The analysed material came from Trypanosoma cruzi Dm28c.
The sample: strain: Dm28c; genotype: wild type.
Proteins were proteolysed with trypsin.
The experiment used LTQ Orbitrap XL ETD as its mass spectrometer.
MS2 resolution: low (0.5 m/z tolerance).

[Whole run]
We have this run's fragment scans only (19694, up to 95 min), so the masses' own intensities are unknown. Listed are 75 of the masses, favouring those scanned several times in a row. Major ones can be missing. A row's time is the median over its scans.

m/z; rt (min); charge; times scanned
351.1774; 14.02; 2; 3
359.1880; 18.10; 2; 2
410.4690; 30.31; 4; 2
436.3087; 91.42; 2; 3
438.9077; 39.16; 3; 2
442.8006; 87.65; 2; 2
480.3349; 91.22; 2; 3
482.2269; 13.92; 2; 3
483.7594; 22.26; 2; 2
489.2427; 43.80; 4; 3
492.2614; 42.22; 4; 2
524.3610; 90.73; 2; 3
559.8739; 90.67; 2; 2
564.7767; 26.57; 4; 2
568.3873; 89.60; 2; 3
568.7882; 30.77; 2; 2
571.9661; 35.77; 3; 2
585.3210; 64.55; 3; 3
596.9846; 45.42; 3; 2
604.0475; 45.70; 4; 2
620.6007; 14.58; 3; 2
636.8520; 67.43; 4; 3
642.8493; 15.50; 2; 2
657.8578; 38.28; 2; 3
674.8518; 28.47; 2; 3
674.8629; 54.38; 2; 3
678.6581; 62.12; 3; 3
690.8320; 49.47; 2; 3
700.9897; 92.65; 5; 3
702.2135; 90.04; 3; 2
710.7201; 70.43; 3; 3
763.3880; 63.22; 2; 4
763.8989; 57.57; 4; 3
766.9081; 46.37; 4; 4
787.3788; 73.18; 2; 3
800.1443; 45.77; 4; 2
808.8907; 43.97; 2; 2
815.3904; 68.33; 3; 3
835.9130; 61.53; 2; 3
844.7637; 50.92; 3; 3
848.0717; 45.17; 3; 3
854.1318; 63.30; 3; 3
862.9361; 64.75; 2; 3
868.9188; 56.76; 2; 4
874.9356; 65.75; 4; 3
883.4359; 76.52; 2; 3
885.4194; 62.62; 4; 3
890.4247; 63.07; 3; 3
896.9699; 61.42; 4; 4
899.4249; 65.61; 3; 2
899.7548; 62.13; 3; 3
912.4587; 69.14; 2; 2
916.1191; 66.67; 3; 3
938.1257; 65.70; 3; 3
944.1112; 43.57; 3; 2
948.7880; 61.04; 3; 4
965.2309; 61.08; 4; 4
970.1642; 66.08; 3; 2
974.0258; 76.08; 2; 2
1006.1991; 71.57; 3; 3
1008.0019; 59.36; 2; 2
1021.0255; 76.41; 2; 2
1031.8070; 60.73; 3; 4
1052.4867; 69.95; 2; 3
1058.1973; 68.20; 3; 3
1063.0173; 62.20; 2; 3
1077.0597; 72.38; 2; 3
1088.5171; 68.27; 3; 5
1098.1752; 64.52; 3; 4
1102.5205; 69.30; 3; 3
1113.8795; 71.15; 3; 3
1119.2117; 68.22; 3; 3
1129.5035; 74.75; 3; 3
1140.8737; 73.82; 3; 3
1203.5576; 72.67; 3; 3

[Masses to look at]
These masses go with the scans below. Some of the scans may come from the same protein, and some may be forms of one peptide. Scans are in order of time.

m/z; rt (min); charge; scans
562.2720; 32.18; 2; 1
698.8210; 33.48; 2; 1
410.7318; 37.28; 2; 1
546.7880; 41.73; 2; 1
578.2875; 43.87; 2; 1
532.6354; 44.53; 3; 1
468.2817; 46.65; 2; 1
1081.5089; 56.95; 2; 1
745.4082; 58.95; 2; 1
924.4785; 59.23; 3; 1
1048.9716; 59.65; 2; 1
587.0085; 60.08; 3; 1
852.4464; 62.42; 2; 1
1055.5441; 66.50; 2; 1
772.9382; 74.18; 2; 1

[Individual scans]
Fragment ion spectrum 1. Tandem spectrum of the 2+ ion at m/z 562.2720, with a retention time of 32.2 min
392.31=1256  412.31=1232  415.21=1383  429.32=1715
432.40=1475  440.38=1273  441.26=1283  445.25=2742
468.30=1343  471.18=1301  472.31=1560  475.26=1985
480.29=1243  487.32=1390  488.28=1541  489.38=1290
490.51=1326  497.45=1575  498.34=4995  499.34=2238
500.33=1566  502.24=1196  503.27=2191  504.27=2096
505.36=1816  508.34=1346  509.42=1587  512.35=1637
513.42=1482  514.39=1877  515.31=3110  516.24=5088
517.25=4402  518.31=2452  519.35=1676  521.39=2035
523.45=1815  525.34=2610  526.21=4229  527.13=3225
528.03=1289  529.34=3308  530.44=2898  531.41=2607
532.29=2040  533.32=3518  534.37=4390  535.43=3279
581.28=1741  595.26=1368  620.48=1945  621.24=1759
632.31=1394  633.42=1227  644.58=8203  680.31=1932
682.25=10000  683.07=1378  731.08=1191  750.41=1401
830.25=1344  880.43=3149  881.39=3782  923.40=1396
Rank 1: unknown

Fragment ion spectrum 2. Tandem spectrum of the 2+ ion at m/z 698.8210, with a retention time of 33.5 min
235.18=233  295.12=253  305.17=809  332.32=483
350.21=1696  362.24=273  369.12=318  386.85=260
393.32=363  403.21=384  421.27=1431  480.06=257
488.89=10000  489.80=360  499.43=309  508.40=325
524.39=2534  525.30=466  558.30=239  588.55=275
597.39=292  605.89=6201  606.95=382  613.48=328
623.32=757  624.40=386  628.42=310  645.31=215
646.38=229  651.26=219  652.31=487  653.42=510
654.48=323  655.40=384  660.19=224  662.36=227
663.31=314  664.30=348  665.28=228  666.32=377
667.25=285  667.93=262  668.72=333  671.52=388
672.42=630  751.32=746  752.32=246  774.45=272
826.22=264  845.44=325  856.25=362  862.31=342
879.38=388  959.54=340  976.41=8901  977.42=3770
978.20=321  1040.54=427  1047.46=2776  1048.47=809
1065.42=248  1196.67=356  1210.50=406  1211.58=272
Rank 1: SVYAPQQC[Carbamidomethyl]MNAK
Est. probability: 0.99
From: 3,2-trans-enoyl-CoA isomerase (TCDM_03994, V5BHY9)
Identified fragments:
y5+: 623.32
y6+: 751.32
y7+: 879.38
y8+: 976.41
y8++: 488.89
y9+: 1047.46
y9++: 524.39
y10+: 1210.50
y10++: 605.89
b3+: 350.21
b4+: 421.27
b6+: 646.38
b7+: 774.45
b9+: 1065.42
y7-NH3+: 862.31
b4-H2O+: 403.21
y5+ isotope: 624.40
y6+ isotope: 752.32
y8+ isotope: 977.42
y9+ isotope: 1048.47
y10+ isotope: 1211.58

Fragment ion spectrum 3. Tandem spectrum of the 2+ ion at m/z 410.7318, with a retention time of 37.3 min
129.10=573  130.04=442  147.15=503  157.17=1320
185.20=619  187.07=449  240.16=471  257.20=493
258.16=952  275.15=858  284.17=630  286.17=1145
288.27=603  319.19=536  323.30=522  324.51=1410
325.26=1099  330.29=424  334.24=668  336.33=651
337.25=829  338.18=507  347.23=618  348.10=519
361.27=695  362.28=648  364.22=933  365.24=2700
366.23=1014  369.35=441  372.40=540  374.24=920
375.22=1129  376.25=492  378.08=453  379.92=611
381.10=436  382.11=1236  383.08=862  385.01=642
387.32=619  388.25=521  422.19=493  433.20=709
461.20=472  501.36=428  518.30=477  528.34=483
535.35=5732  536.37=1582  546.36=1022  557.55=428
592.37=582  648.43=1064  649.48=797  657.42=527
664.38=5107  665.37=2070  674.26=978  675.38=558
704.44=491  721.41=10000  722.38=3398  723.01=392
Rank 1: VGEFLQK
Est. probability: 0.99
From: 3,2-trans-enoyl-CoA isomerase (TCDM_03994, V5BHY9)
Identified fragments:
y1+: 147.15
y2+: 275.15
y3+: 388.25
y4+: 535.35
y5+: 664.38
y6+: 721.41
b2+: 157.17
b3+: 286.17
b4+: 433.20
b5+: 546.36
b6+: 674.26
y2-H2O+: 257.20
y6-NH3+: 704.44
b5-H2O+: 528.34
b6-NH3+: 657.42
a3+ or y2-NH3+: 258.16
y4+ isotope: 536.37
y5+ isotope: 665.37
b6+ isotope: 675.38
y6+ isotope: 722.38

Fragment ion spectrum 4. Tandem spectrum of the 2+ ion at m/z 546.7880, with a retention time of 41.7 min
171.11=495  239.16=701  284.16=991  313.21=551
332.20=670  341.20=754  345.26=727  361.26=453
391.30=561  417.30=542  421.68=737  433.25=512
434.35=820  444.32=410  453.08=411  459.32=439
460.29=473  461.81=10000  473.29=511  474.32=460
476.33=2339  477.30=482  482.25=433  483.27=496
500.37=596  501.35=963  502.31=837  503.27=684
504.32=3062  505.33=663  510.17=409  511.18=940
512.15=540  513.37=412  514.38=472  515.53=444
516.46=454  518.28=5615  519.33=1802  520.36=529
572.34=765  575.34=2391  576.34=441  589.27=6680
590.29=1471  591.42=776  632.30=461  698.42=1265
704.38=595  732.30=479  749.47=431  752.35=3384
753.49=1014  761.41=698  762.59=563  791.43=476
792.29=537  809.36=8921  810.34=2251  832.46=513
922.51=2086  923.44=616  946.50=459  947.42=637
Rank 1: GLLGYAGEANK
Est. probability: 0.99
From: 3,2-trans-enoyl-CoA isomerase (TCDM_03994, V5BHY9)
Identified fragments:
y3+: 332.20
y5+: 518.28
y6+: 589.27
y7+: 752.35
y8+: 809.36
y9+: 922.51
y9++: 461.81
b2+: 171.11
b3+: 284.16
b4+: 341.20
b5+: 504.32
b6+: 575.34
b7+: 632.30
b8+: 761.41
b9+: 832.46
b10+: 946.50
y6-NH3+: 572.34
y8-H2O+: 791.43
y8-NH3+: 792.29
a4+: 313.21
a5+: 476.33
b5+ isotope: 505.33
y5+ isotope: 519.33
b6+ isotope: 576.34
y6+ isotope: 590.29
y7+ isotope: 753.49
y8+ isotope: 810.34
y9+ isotope: 923.44

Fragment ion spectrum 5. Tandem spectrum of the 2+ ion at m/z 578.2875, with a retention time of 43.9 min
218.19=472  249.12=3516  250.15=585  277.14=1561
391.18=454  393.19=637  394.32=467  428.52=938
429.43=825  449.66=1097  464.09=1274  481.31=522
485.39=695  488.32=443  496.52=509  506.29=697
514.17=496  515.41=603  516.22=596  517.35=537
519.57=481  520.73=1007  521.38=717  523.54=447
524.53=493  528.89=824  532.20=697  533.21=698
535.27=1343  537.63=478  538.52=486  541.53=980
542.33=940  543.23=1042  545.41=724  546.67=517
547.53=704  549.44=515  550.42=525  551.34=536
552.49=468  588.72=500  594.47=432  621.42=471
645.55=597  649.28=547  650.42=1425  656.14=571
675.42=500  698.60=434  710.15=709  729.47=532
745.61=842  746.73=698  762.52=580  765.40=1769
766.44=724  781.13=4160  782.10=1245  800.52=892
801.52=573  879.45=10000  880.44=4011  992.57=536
Rank 1: YLNDDAFVAK
Est. probability: 0.99
From: Uncharacterized protein (TCDM_06825, V5BFQ6)
Identified fragments:
y2+: 218.19
y4+: 464.09
y5+: 535.27
y6+: 650.42
y7+: 765.40
y8+: 879.45
b2+: 277.14
b3+: 391.18
b4+: 506.29
a2+: 249.12
y7+ isotope: 766.44
y8+ isotope: 880.44

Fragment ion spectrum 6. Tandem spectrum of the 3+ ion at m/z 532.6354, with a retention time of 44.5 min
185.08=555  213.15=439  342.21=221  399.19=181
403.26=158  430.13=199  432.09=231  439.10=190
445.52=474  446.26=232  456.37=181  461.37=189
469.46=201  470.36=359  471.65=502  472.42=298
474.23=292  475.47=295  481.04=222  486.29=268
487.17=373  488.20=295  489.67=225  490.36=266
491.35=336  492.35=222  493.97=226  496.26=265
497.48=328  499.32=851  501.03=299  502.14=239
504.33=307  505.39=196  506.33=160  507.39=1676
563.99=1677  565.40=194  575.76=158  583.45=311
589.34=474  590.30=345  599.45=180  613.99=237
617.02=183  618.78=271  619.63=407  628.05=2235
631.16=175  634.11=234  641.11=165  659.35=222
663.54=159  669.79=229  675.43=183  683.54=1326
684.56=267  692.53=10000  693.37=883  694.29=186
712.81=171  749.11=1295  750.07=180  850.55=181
Rank 1: VLEQIANVNGKPWK
Est. probability: 0.99
From: 3,2-trans-enoyl-CoA isomerase (TCDM_03994, V5BHY9)
Identified fragments:
y9++: 507.39
y10++: 563.99
y11++: 628.05
y12++: 692.53
y13++: 749.11
b2+: 213.15
b3+: 342.21
b4+: 470.36
b5+: 583.45
y12-H2O++: 683.54

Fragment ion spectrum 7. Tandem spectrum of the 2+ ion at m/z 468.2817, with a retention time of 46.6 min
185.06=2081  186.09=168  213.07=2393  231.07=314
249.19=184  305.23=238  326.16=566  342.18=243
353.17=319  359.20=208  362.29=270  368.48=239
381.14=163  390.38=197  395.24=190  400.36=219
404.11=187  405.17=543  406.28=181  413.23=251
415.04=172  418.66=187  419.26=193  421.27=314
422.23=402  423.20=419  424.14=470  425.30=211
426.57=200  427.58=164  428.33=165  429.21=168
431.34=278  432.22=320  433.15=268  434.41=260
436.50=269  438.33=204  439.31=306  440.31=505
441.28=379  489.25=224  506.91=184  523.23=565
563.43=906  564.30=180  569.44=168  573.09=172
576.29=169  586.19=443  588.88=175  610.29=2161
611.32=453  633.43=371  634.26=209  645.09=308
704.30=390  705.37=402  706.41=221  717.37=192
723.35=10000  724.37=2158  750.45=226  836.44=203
Rank 1: VILSAFSAK
Est. probability: 0.99
From: Uncharacterized protein (TCDM_06825, V5BFQ6)
Identified fragments:
y3+: 305.23
y5+: 523.23
y6+: 610.29
y7+: 723.35
y8+: 836.44
b2+: 213.07
b3+: 326.16
b4+: 413.23
y7-H2O+: 705.37
a2+: 185.06
y6+ isotope: 611.32
y7+ isotope: 724.37

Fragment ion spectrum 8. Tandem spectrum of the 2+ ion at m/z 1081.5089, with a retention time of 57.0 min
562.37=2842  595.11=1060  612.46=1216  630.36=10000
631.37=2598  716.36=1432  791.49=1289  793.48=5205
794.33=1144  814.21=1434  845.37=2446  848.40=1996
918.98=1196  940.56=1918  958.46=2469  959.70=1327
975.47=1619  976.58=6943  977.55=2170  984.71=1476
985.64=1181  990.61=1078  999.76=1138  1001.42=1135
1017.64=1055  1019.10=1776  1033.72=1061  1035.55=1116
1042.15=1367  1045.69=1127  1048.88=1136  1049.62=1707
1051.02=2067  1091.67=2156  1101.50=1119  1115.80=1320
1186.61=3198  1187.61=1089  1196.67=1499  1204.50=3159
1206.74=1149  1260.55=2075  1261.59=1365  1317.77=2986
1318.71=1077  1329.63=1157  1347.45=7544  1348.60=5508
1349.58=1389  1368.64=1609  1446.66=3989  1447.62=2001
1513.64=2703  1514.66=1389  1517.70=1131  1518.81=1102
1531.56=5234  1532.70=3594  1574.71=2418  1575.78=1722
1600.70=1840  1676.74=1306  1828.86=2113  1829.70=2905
Rank 1: TAAELSAAVSC[Carbamidomethyl]C[Carbamidomethyl]FYPTVGTR isolated at M+1
Est. probability: 0.90
From: 3,2-trans-enoyl-CoA isomerase (TCDM_03994, V5BHY9)
Identified fragments:
y6+: 630.36
y7+: 793.48
y8+: 940.56
y10+: 1260.55
y11+: 1347.45
y12+: 1446.66
y13+: 1517.70
b13+: 1368.64
b14+: 1531.56
b17+: 1828.86
b14-H2O+: 1513.64
a15+: 1600.70
y6+ isotope: 631.37
y7+ isotope: 794.33
y10+ isotope: 1261.59
y11+ isotope: 1348.60
y12+ isotope: 1447.62
b14-H2O+ isotope: 1514.66
y13+ isotope: 1518.81
b14+ isotope: 1532.70
b17+ isotope: 1829.70

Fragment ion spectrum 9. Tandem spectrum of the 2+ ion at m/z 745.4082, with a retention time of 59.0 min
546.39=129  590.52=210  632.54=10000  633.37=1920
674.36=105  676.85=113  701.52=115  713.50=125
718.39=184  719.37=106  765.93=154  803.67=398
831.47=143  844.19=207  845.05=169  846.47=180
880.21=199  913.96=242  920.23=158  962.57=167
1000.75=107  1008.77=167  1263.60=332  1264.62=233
Rank 1: IIPGFMIQGGDITK
Est. probability: 0.90
From: Peptidyl-prolyl cis-trans isomerase (C3747_105g161, A0A2V2WHK0)
Identified fragments:
y6+: 590.52
y12+: 1263.60
y12++: 632.54
y12+ isotope: 1264.62

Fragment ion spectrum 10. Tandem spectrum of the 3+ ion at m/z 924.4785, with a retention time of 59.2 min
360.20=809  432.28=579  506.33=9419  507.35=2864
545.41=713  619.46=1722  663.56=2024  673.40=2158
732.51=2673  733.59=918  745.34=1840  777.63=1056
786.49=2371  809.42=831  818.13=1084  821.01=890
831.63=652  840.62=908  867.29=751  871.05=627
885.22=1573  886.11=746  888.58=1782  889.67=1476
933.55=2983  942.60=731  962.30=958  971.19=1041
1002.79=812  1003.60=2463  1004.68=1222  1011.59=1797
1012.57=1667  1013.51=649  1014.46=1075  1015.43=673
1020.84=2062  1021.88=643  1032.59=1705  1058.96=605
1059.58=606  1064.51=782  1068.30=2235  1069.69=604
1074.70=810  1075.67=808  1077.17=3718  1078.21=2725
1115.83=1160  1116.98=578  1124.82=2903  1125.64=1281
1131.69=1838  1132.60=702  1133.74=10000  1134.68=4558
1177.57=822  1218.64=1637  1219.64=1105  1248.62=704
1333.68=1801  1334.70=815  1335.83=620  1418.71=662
Rank 1: VGSTEDRPGIQNALDSGADGVLIPYVK
Est. probability: 0.99
From: 3,2-trans-enoyl-CoA isomerase (TCDM_03994, V5BHY9)
Identified fragments:
y4+: 506.33
y5+: 619.46
y6+: 732.51
y7+: 831.63
y8+: 888.58
y9+: 1003.60
y10+: 1074.70
y11+: 1131.69
y12+: 1218.64
y13+: 1333.68
y20++: 1014.46
b7+: 745.34
b13++: 663.56
b15++: 777.63
b16++: 821.01
b18++: 885.22
b19++: 942.60
b20++: 971.19
b21++: 1020.84
b22++: 1077.17
b23++: 1133.74
b17-H2O++: 840.62
b19-H2O++: 933.55
b21-H2O++: 1011.59
b23-H2O++: 1124.82
y4+ isotope: 507.35
y6+ isotope: 733.59
y9+ isotope: 1004.68
y11+ isotope: 1132.60
y12+ isotope: 1219.64
y13+ isotope: 1334.70

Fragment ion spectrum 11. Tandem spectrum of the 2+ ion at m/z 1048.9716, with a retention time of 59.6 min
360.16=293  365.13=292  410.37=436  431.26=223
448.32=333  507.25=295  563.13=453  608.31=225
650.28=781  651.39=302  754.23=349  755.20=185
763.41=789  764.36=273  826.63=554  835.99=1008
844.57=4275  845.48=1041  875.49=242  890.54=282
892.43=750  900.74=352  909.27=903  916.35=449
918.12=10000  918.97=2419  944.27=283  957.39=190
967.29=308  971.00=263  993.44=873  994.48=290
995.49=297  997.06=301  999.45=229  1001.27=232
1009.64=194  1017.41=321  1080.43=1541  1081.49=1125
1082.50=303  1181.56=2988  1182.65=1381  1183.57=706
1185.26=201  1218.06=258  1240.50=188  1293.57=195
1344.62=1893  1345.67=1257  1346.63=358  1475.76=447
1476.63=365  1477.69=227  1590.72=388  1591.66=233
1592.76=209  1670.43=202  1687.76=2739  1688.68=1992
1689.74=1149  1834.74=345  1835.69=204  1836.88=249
Rank 1: YVFPDMYTSTELSDATEK
Est. probability: 0.99
From: 3,2-trans-enoyl-CoA isomerase (TCDM_03994, V5BHY9)
Identified fragments:
y4+: 448.32
y5+: 563.13
y6+: 650.28
y7+: 763.41
y8+: 892.43
y9+: 993.44
y10+: 1080.43
y11+: 1181.56
y12+: 1344.62
y13+: 1475.76
y14+: 1590.72
y15+: 1687.76
y15++: 844.57
y16+: 1834.74
y16++: 918.12
b4+: 507.25
b7+: 916.35
b8+: 1017.41
y3-NH3+: 360.16
y4-NH3+: 431.26
y8-NH3+: 875.49
b8-H2O+: 999.45
y6+ isotope: 651.39
y7+ isotope: 764.36
y9+ isotope: 994.48
y10+ isotope: 1081.49
y11+ isotope: 1182.65
y12+ isotope: 1345.67
y13+ isotope: 1476.63
y14+ isotope: 1591.66
y15+ isotope: 1688.68
y16+ isotope: 1835.69

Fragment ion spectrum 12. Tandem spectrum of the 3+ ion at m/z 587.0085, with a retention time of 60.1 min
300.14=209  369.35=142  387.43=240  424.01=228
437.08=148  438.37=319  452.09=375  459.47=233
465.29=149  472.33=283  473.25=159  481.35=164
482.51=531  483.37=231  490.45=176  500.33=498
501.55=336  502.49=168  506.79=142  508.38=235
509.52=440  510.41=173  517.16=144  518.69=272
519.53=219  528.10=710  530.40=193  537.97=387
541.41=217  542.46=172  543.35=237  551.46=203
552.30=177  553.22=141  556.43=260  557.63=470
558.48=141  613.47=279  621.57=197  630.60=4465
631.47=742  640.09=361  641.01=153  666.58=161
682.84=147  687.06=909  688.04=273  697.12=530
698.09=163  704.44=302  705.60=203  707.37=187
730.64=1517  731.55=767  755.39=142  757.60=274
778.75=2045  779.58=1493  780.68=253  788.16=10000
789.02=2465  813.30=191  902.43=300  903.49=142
Rank 1: ALDSLIQTAFRPVVTK
Est. probability: 0.99
From: Uncharacterized protein (TCDM_06825, V5BFQ6)
Identified fragments:
y5+: 543.35
y8++: 459.47
y11++: 630.60
y12++: 687.06
y13++: 730.64
y14++: 788.16
b3+: 300.14
b5+: 500.33
b6+: 613.47

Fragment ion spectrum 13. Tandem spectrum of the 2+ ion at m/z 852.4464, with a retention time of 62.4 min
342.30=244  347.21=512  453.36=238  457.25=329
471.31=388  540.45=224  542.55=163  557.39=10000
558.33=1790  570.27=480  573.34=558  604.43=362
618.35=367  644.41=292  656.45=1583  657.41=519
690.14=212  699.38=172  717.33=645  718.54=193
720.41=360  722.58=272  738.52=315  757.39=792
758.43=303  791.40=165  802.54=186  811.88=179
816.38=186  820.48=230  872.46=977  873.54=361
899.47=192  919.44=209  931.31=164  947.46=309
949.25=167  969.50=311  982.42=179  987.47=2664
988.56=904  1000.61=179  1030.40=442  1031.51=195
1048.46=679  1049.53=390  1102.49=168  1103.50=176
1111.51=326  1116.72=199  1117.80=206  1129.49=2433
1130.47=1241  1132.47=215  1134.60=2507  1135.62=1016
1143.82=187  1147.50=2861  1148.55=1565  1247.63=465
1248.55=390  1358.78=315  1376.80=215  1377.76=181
Rank 1: VEVELFDDTVPITAR
Est. probability: 0.99
From: Peptidyl-prolyl cis-trans isomerase (C3747_105g161, A0A2V2WHK0)
Identified fragments:
y3+: 347.21
y5+: 557.39
y6+: 656.45
y7+: 757.39
y8+: 872.46
y9+: 987.47
y10+: 1134.60
y11+: 1247.63
y12+: 1376.80
y13++: 738.52
b4+: 457.25
b5+: 570.27
b6+: 717.33
b8+: 947.46
b9+: 1048.46
b10+: 1147.50
y9-H2O+: 969.50
y12-H2O+: 1358.78
b6-H2O+: 699.38
b9-H2O+: 1030.40
b10-H2O+: 1129.49
a8+: 919.44
y5+ isotope: 558.33
y6+ isotope: 657.41
y7+ isotope: 758.43
y8+ isotope: 873.54
y9+ isotope: 988.56
b9-H2O+ isotope: 1031.51
b9+ isotope: 1049.53
b10-H2O+ isotope: 1130.47
y10+ isotope: 1135.62
b10+ isotope: 1148.55
y11+ isotope: 1248.55
y12+ isotope: 1377.76

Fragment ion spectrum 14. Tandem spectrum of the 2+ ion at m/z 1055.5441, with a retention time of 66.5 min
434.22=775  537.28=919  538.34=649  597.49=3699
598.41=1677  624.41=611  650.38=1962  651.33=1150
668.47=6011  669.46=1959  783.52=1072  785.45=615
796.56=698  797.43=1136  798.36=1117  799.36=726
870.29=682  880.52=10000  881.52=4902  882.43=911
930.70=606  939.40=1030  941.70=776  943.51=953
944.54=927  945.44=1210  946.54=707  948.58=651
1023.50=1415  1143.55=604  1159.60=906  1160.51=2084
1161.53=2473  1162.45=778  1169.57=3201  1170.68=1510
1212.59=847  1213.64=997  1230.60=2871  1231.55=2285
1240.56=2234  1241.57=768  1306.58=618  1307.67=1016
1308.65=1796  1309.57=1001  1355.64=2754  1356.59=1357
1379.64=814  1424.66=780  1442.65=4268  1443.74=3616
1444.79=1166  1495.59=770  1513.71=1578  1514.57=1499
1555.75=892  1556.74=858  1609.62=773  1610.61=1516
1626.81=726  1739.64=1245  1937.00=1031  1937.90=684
Rank 1: ELLQALSDAEC[Carbamidomethyl]PDAPLLVR
Est. probability: 0.99
From: Uncharacterized protein (TCDM_06825, V5BFQ6)
Identified fragments:
y5+: 597.49
y6+: 668.47
y7+: 783.52
y8+: 880.52
y10+: 1169.57
y11+: 1240.56
y12+: 1355.64
y13+: 1442.65
y14+: 1555.75
y15+: 1626.81
b11+: 1230.60
b14+: 1513.71
b15+: 1610.61
y9-NH3+: 1023.50
b5-H2O+: 537.28
b6-H2O+: 650.38
b11-H2O+: 1212.59
b14-H2O+: 1495.59
y5+ isotope: 598.41
y6+ isotope: 669.46
y8+ isotope: 881.52
y10+ isotope: 1170.68
b11+ isotope: 1231.55
y11+ isotope: 1241.57
y12+ isotope: 1356.59
y13+ isotope: 1443.74
b14+ isotope: 1514.57
y14+ isotope: 1556.74

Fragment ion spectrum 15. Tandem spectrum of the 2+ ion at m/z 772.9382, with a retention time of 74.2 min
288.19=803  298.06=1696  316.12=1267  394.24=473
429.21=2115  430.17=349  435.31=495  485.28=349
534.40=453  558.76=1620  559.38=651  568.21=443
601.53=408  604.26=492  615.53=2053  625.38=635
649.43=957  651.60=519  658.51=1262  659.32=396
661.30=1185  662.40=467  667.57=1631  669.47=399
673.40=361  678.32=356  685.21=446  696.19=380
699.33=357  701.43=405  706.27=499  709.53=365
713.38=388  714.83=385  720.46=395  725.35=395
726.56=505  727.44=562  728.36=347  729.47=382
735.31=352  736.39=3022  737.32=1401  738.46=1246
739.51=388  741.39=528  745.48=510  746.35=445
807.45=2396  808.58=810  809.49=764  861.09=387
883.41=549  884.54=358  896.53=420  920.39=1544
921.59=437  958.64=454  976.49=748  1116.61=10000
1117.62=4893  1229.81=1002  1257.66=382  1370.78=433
Rank 1: DTVLPVIASDVFLR
Est. probability: 0.99
From: Uncharacterized protein (TCDM_02457, V5BRF3)
Identified fragments:
y3+: 435.31
y4+: 534.40
y5+: 649.43
y6+: 736.39
y7+: 807.45
y8+: 920.39
y10+: 1116.61
y10++: 558.76
y11+: 1229.81
y11++: 615.53
b3+: 316.12
b4+: 429.21
b6+: 625.38
b7+: 738.46
b8+: 809.49
b9+: 896.53
b12+: 1257.66
b13+: 1370.78
b3-H2O+: 298.06
b7-H2O+: 720.46
y2+ or a3+: 288.19
b4+ isotope: 430.17
y6+ isotope: 737.32
b7+ isotope: 739.51
y7+ isotope: 808.58
y8+ isotope: 921.59
y10+ isotope: 1117.62

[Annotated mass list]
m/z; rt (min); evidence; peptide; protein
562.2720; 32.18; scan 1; unknown; -
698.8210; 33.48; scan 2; SVYAPQQC[Carbamidomethyl]MNAK; 3,2-trans-enoyl-CoA isomerase (V5BHY9)
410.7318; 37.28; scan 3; VGEFLQK; 3,2-trans-enoyl-CoA isomerase (V5BHY9)
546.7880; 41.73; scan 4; GLLGYAGEANK; 3,2-trans-enoyl-CoA isomerase (V5BHY9)
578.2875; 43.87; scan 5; YLNDDAFVAK; Uncharacterized protein (V5BFQ6)
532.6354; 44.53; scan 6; VLEQIANVNGKPWK; 3,2-trans-enoyl-CoA isomerase (V5BHY9)
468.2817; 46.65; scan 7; VILSAFSAK; Uncharacterized protein (V5BFQ6)
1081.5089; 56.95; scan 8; TAAELSAAVSC[Carbamidomethyl]C[Carbamidomethyl]FYPTVGTR isolated at M+1; 3,2-trans-enoyl-CoA isomerase (V5BHY9)
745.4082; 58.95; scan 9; IIPGFMIQGGDITK; Peptidyl-prolyl cis-trans isomerase (A0A2V2WHK0)
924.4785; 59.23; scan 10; VGSTEDRPGIQNALDSGADGVLIPYVK; 3,2-trans-enoyl-CoA isomerase (V5BHY9)
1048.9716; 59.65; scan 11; YVFPDMYTSTELSDATEK; 3,2-trans-enoyl-CoA isomerase (V5BHY9)
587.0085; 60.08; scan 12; ALDSLIQTAFRPVVTK; Uncharacterized protein (V5BFQ6)
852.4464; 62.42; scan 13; VEVELFDDTVPITAR; Peptidyl-prolyl cis-trans isomerase (A0A2V2WHK0)
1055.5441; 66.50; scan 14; ELLQALSDAEC[Carbamidomethyl]PDAPLLVR; Uncharacterized protein (V5BFQ6)
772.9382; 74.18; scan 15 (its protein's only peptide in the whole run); DTVLPVIASDVFLR; Uncharacterized protein (V5BRF3) (rests on one peptide)

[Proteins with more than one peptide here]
- Scans 2, 3, 4, 6, 8, 10 and 11: 7 peptides of 3,2-trans-enoyl-CoA isomerase (TCDM_03994, V5BHY9). These scans cover residues 74-143, 189-206, 228-234 and 258-271 of its 278 residues.
- Scans 5, 7, 12 and 14: 4 peptides of Uncharacterized protein (TCDM_06825, V5BFQ6). These scans cover residues 70-88, 181-196, 404-413 and 457-465 of its 562 residues.
- Scans 9 and 13: 2 peptides of Peptidyl-prolyl cis-trans isomerase (C3747_105g161, A0A2V2WHK0). These scans cover residues 66-80 and 109-122 of its 224 residues.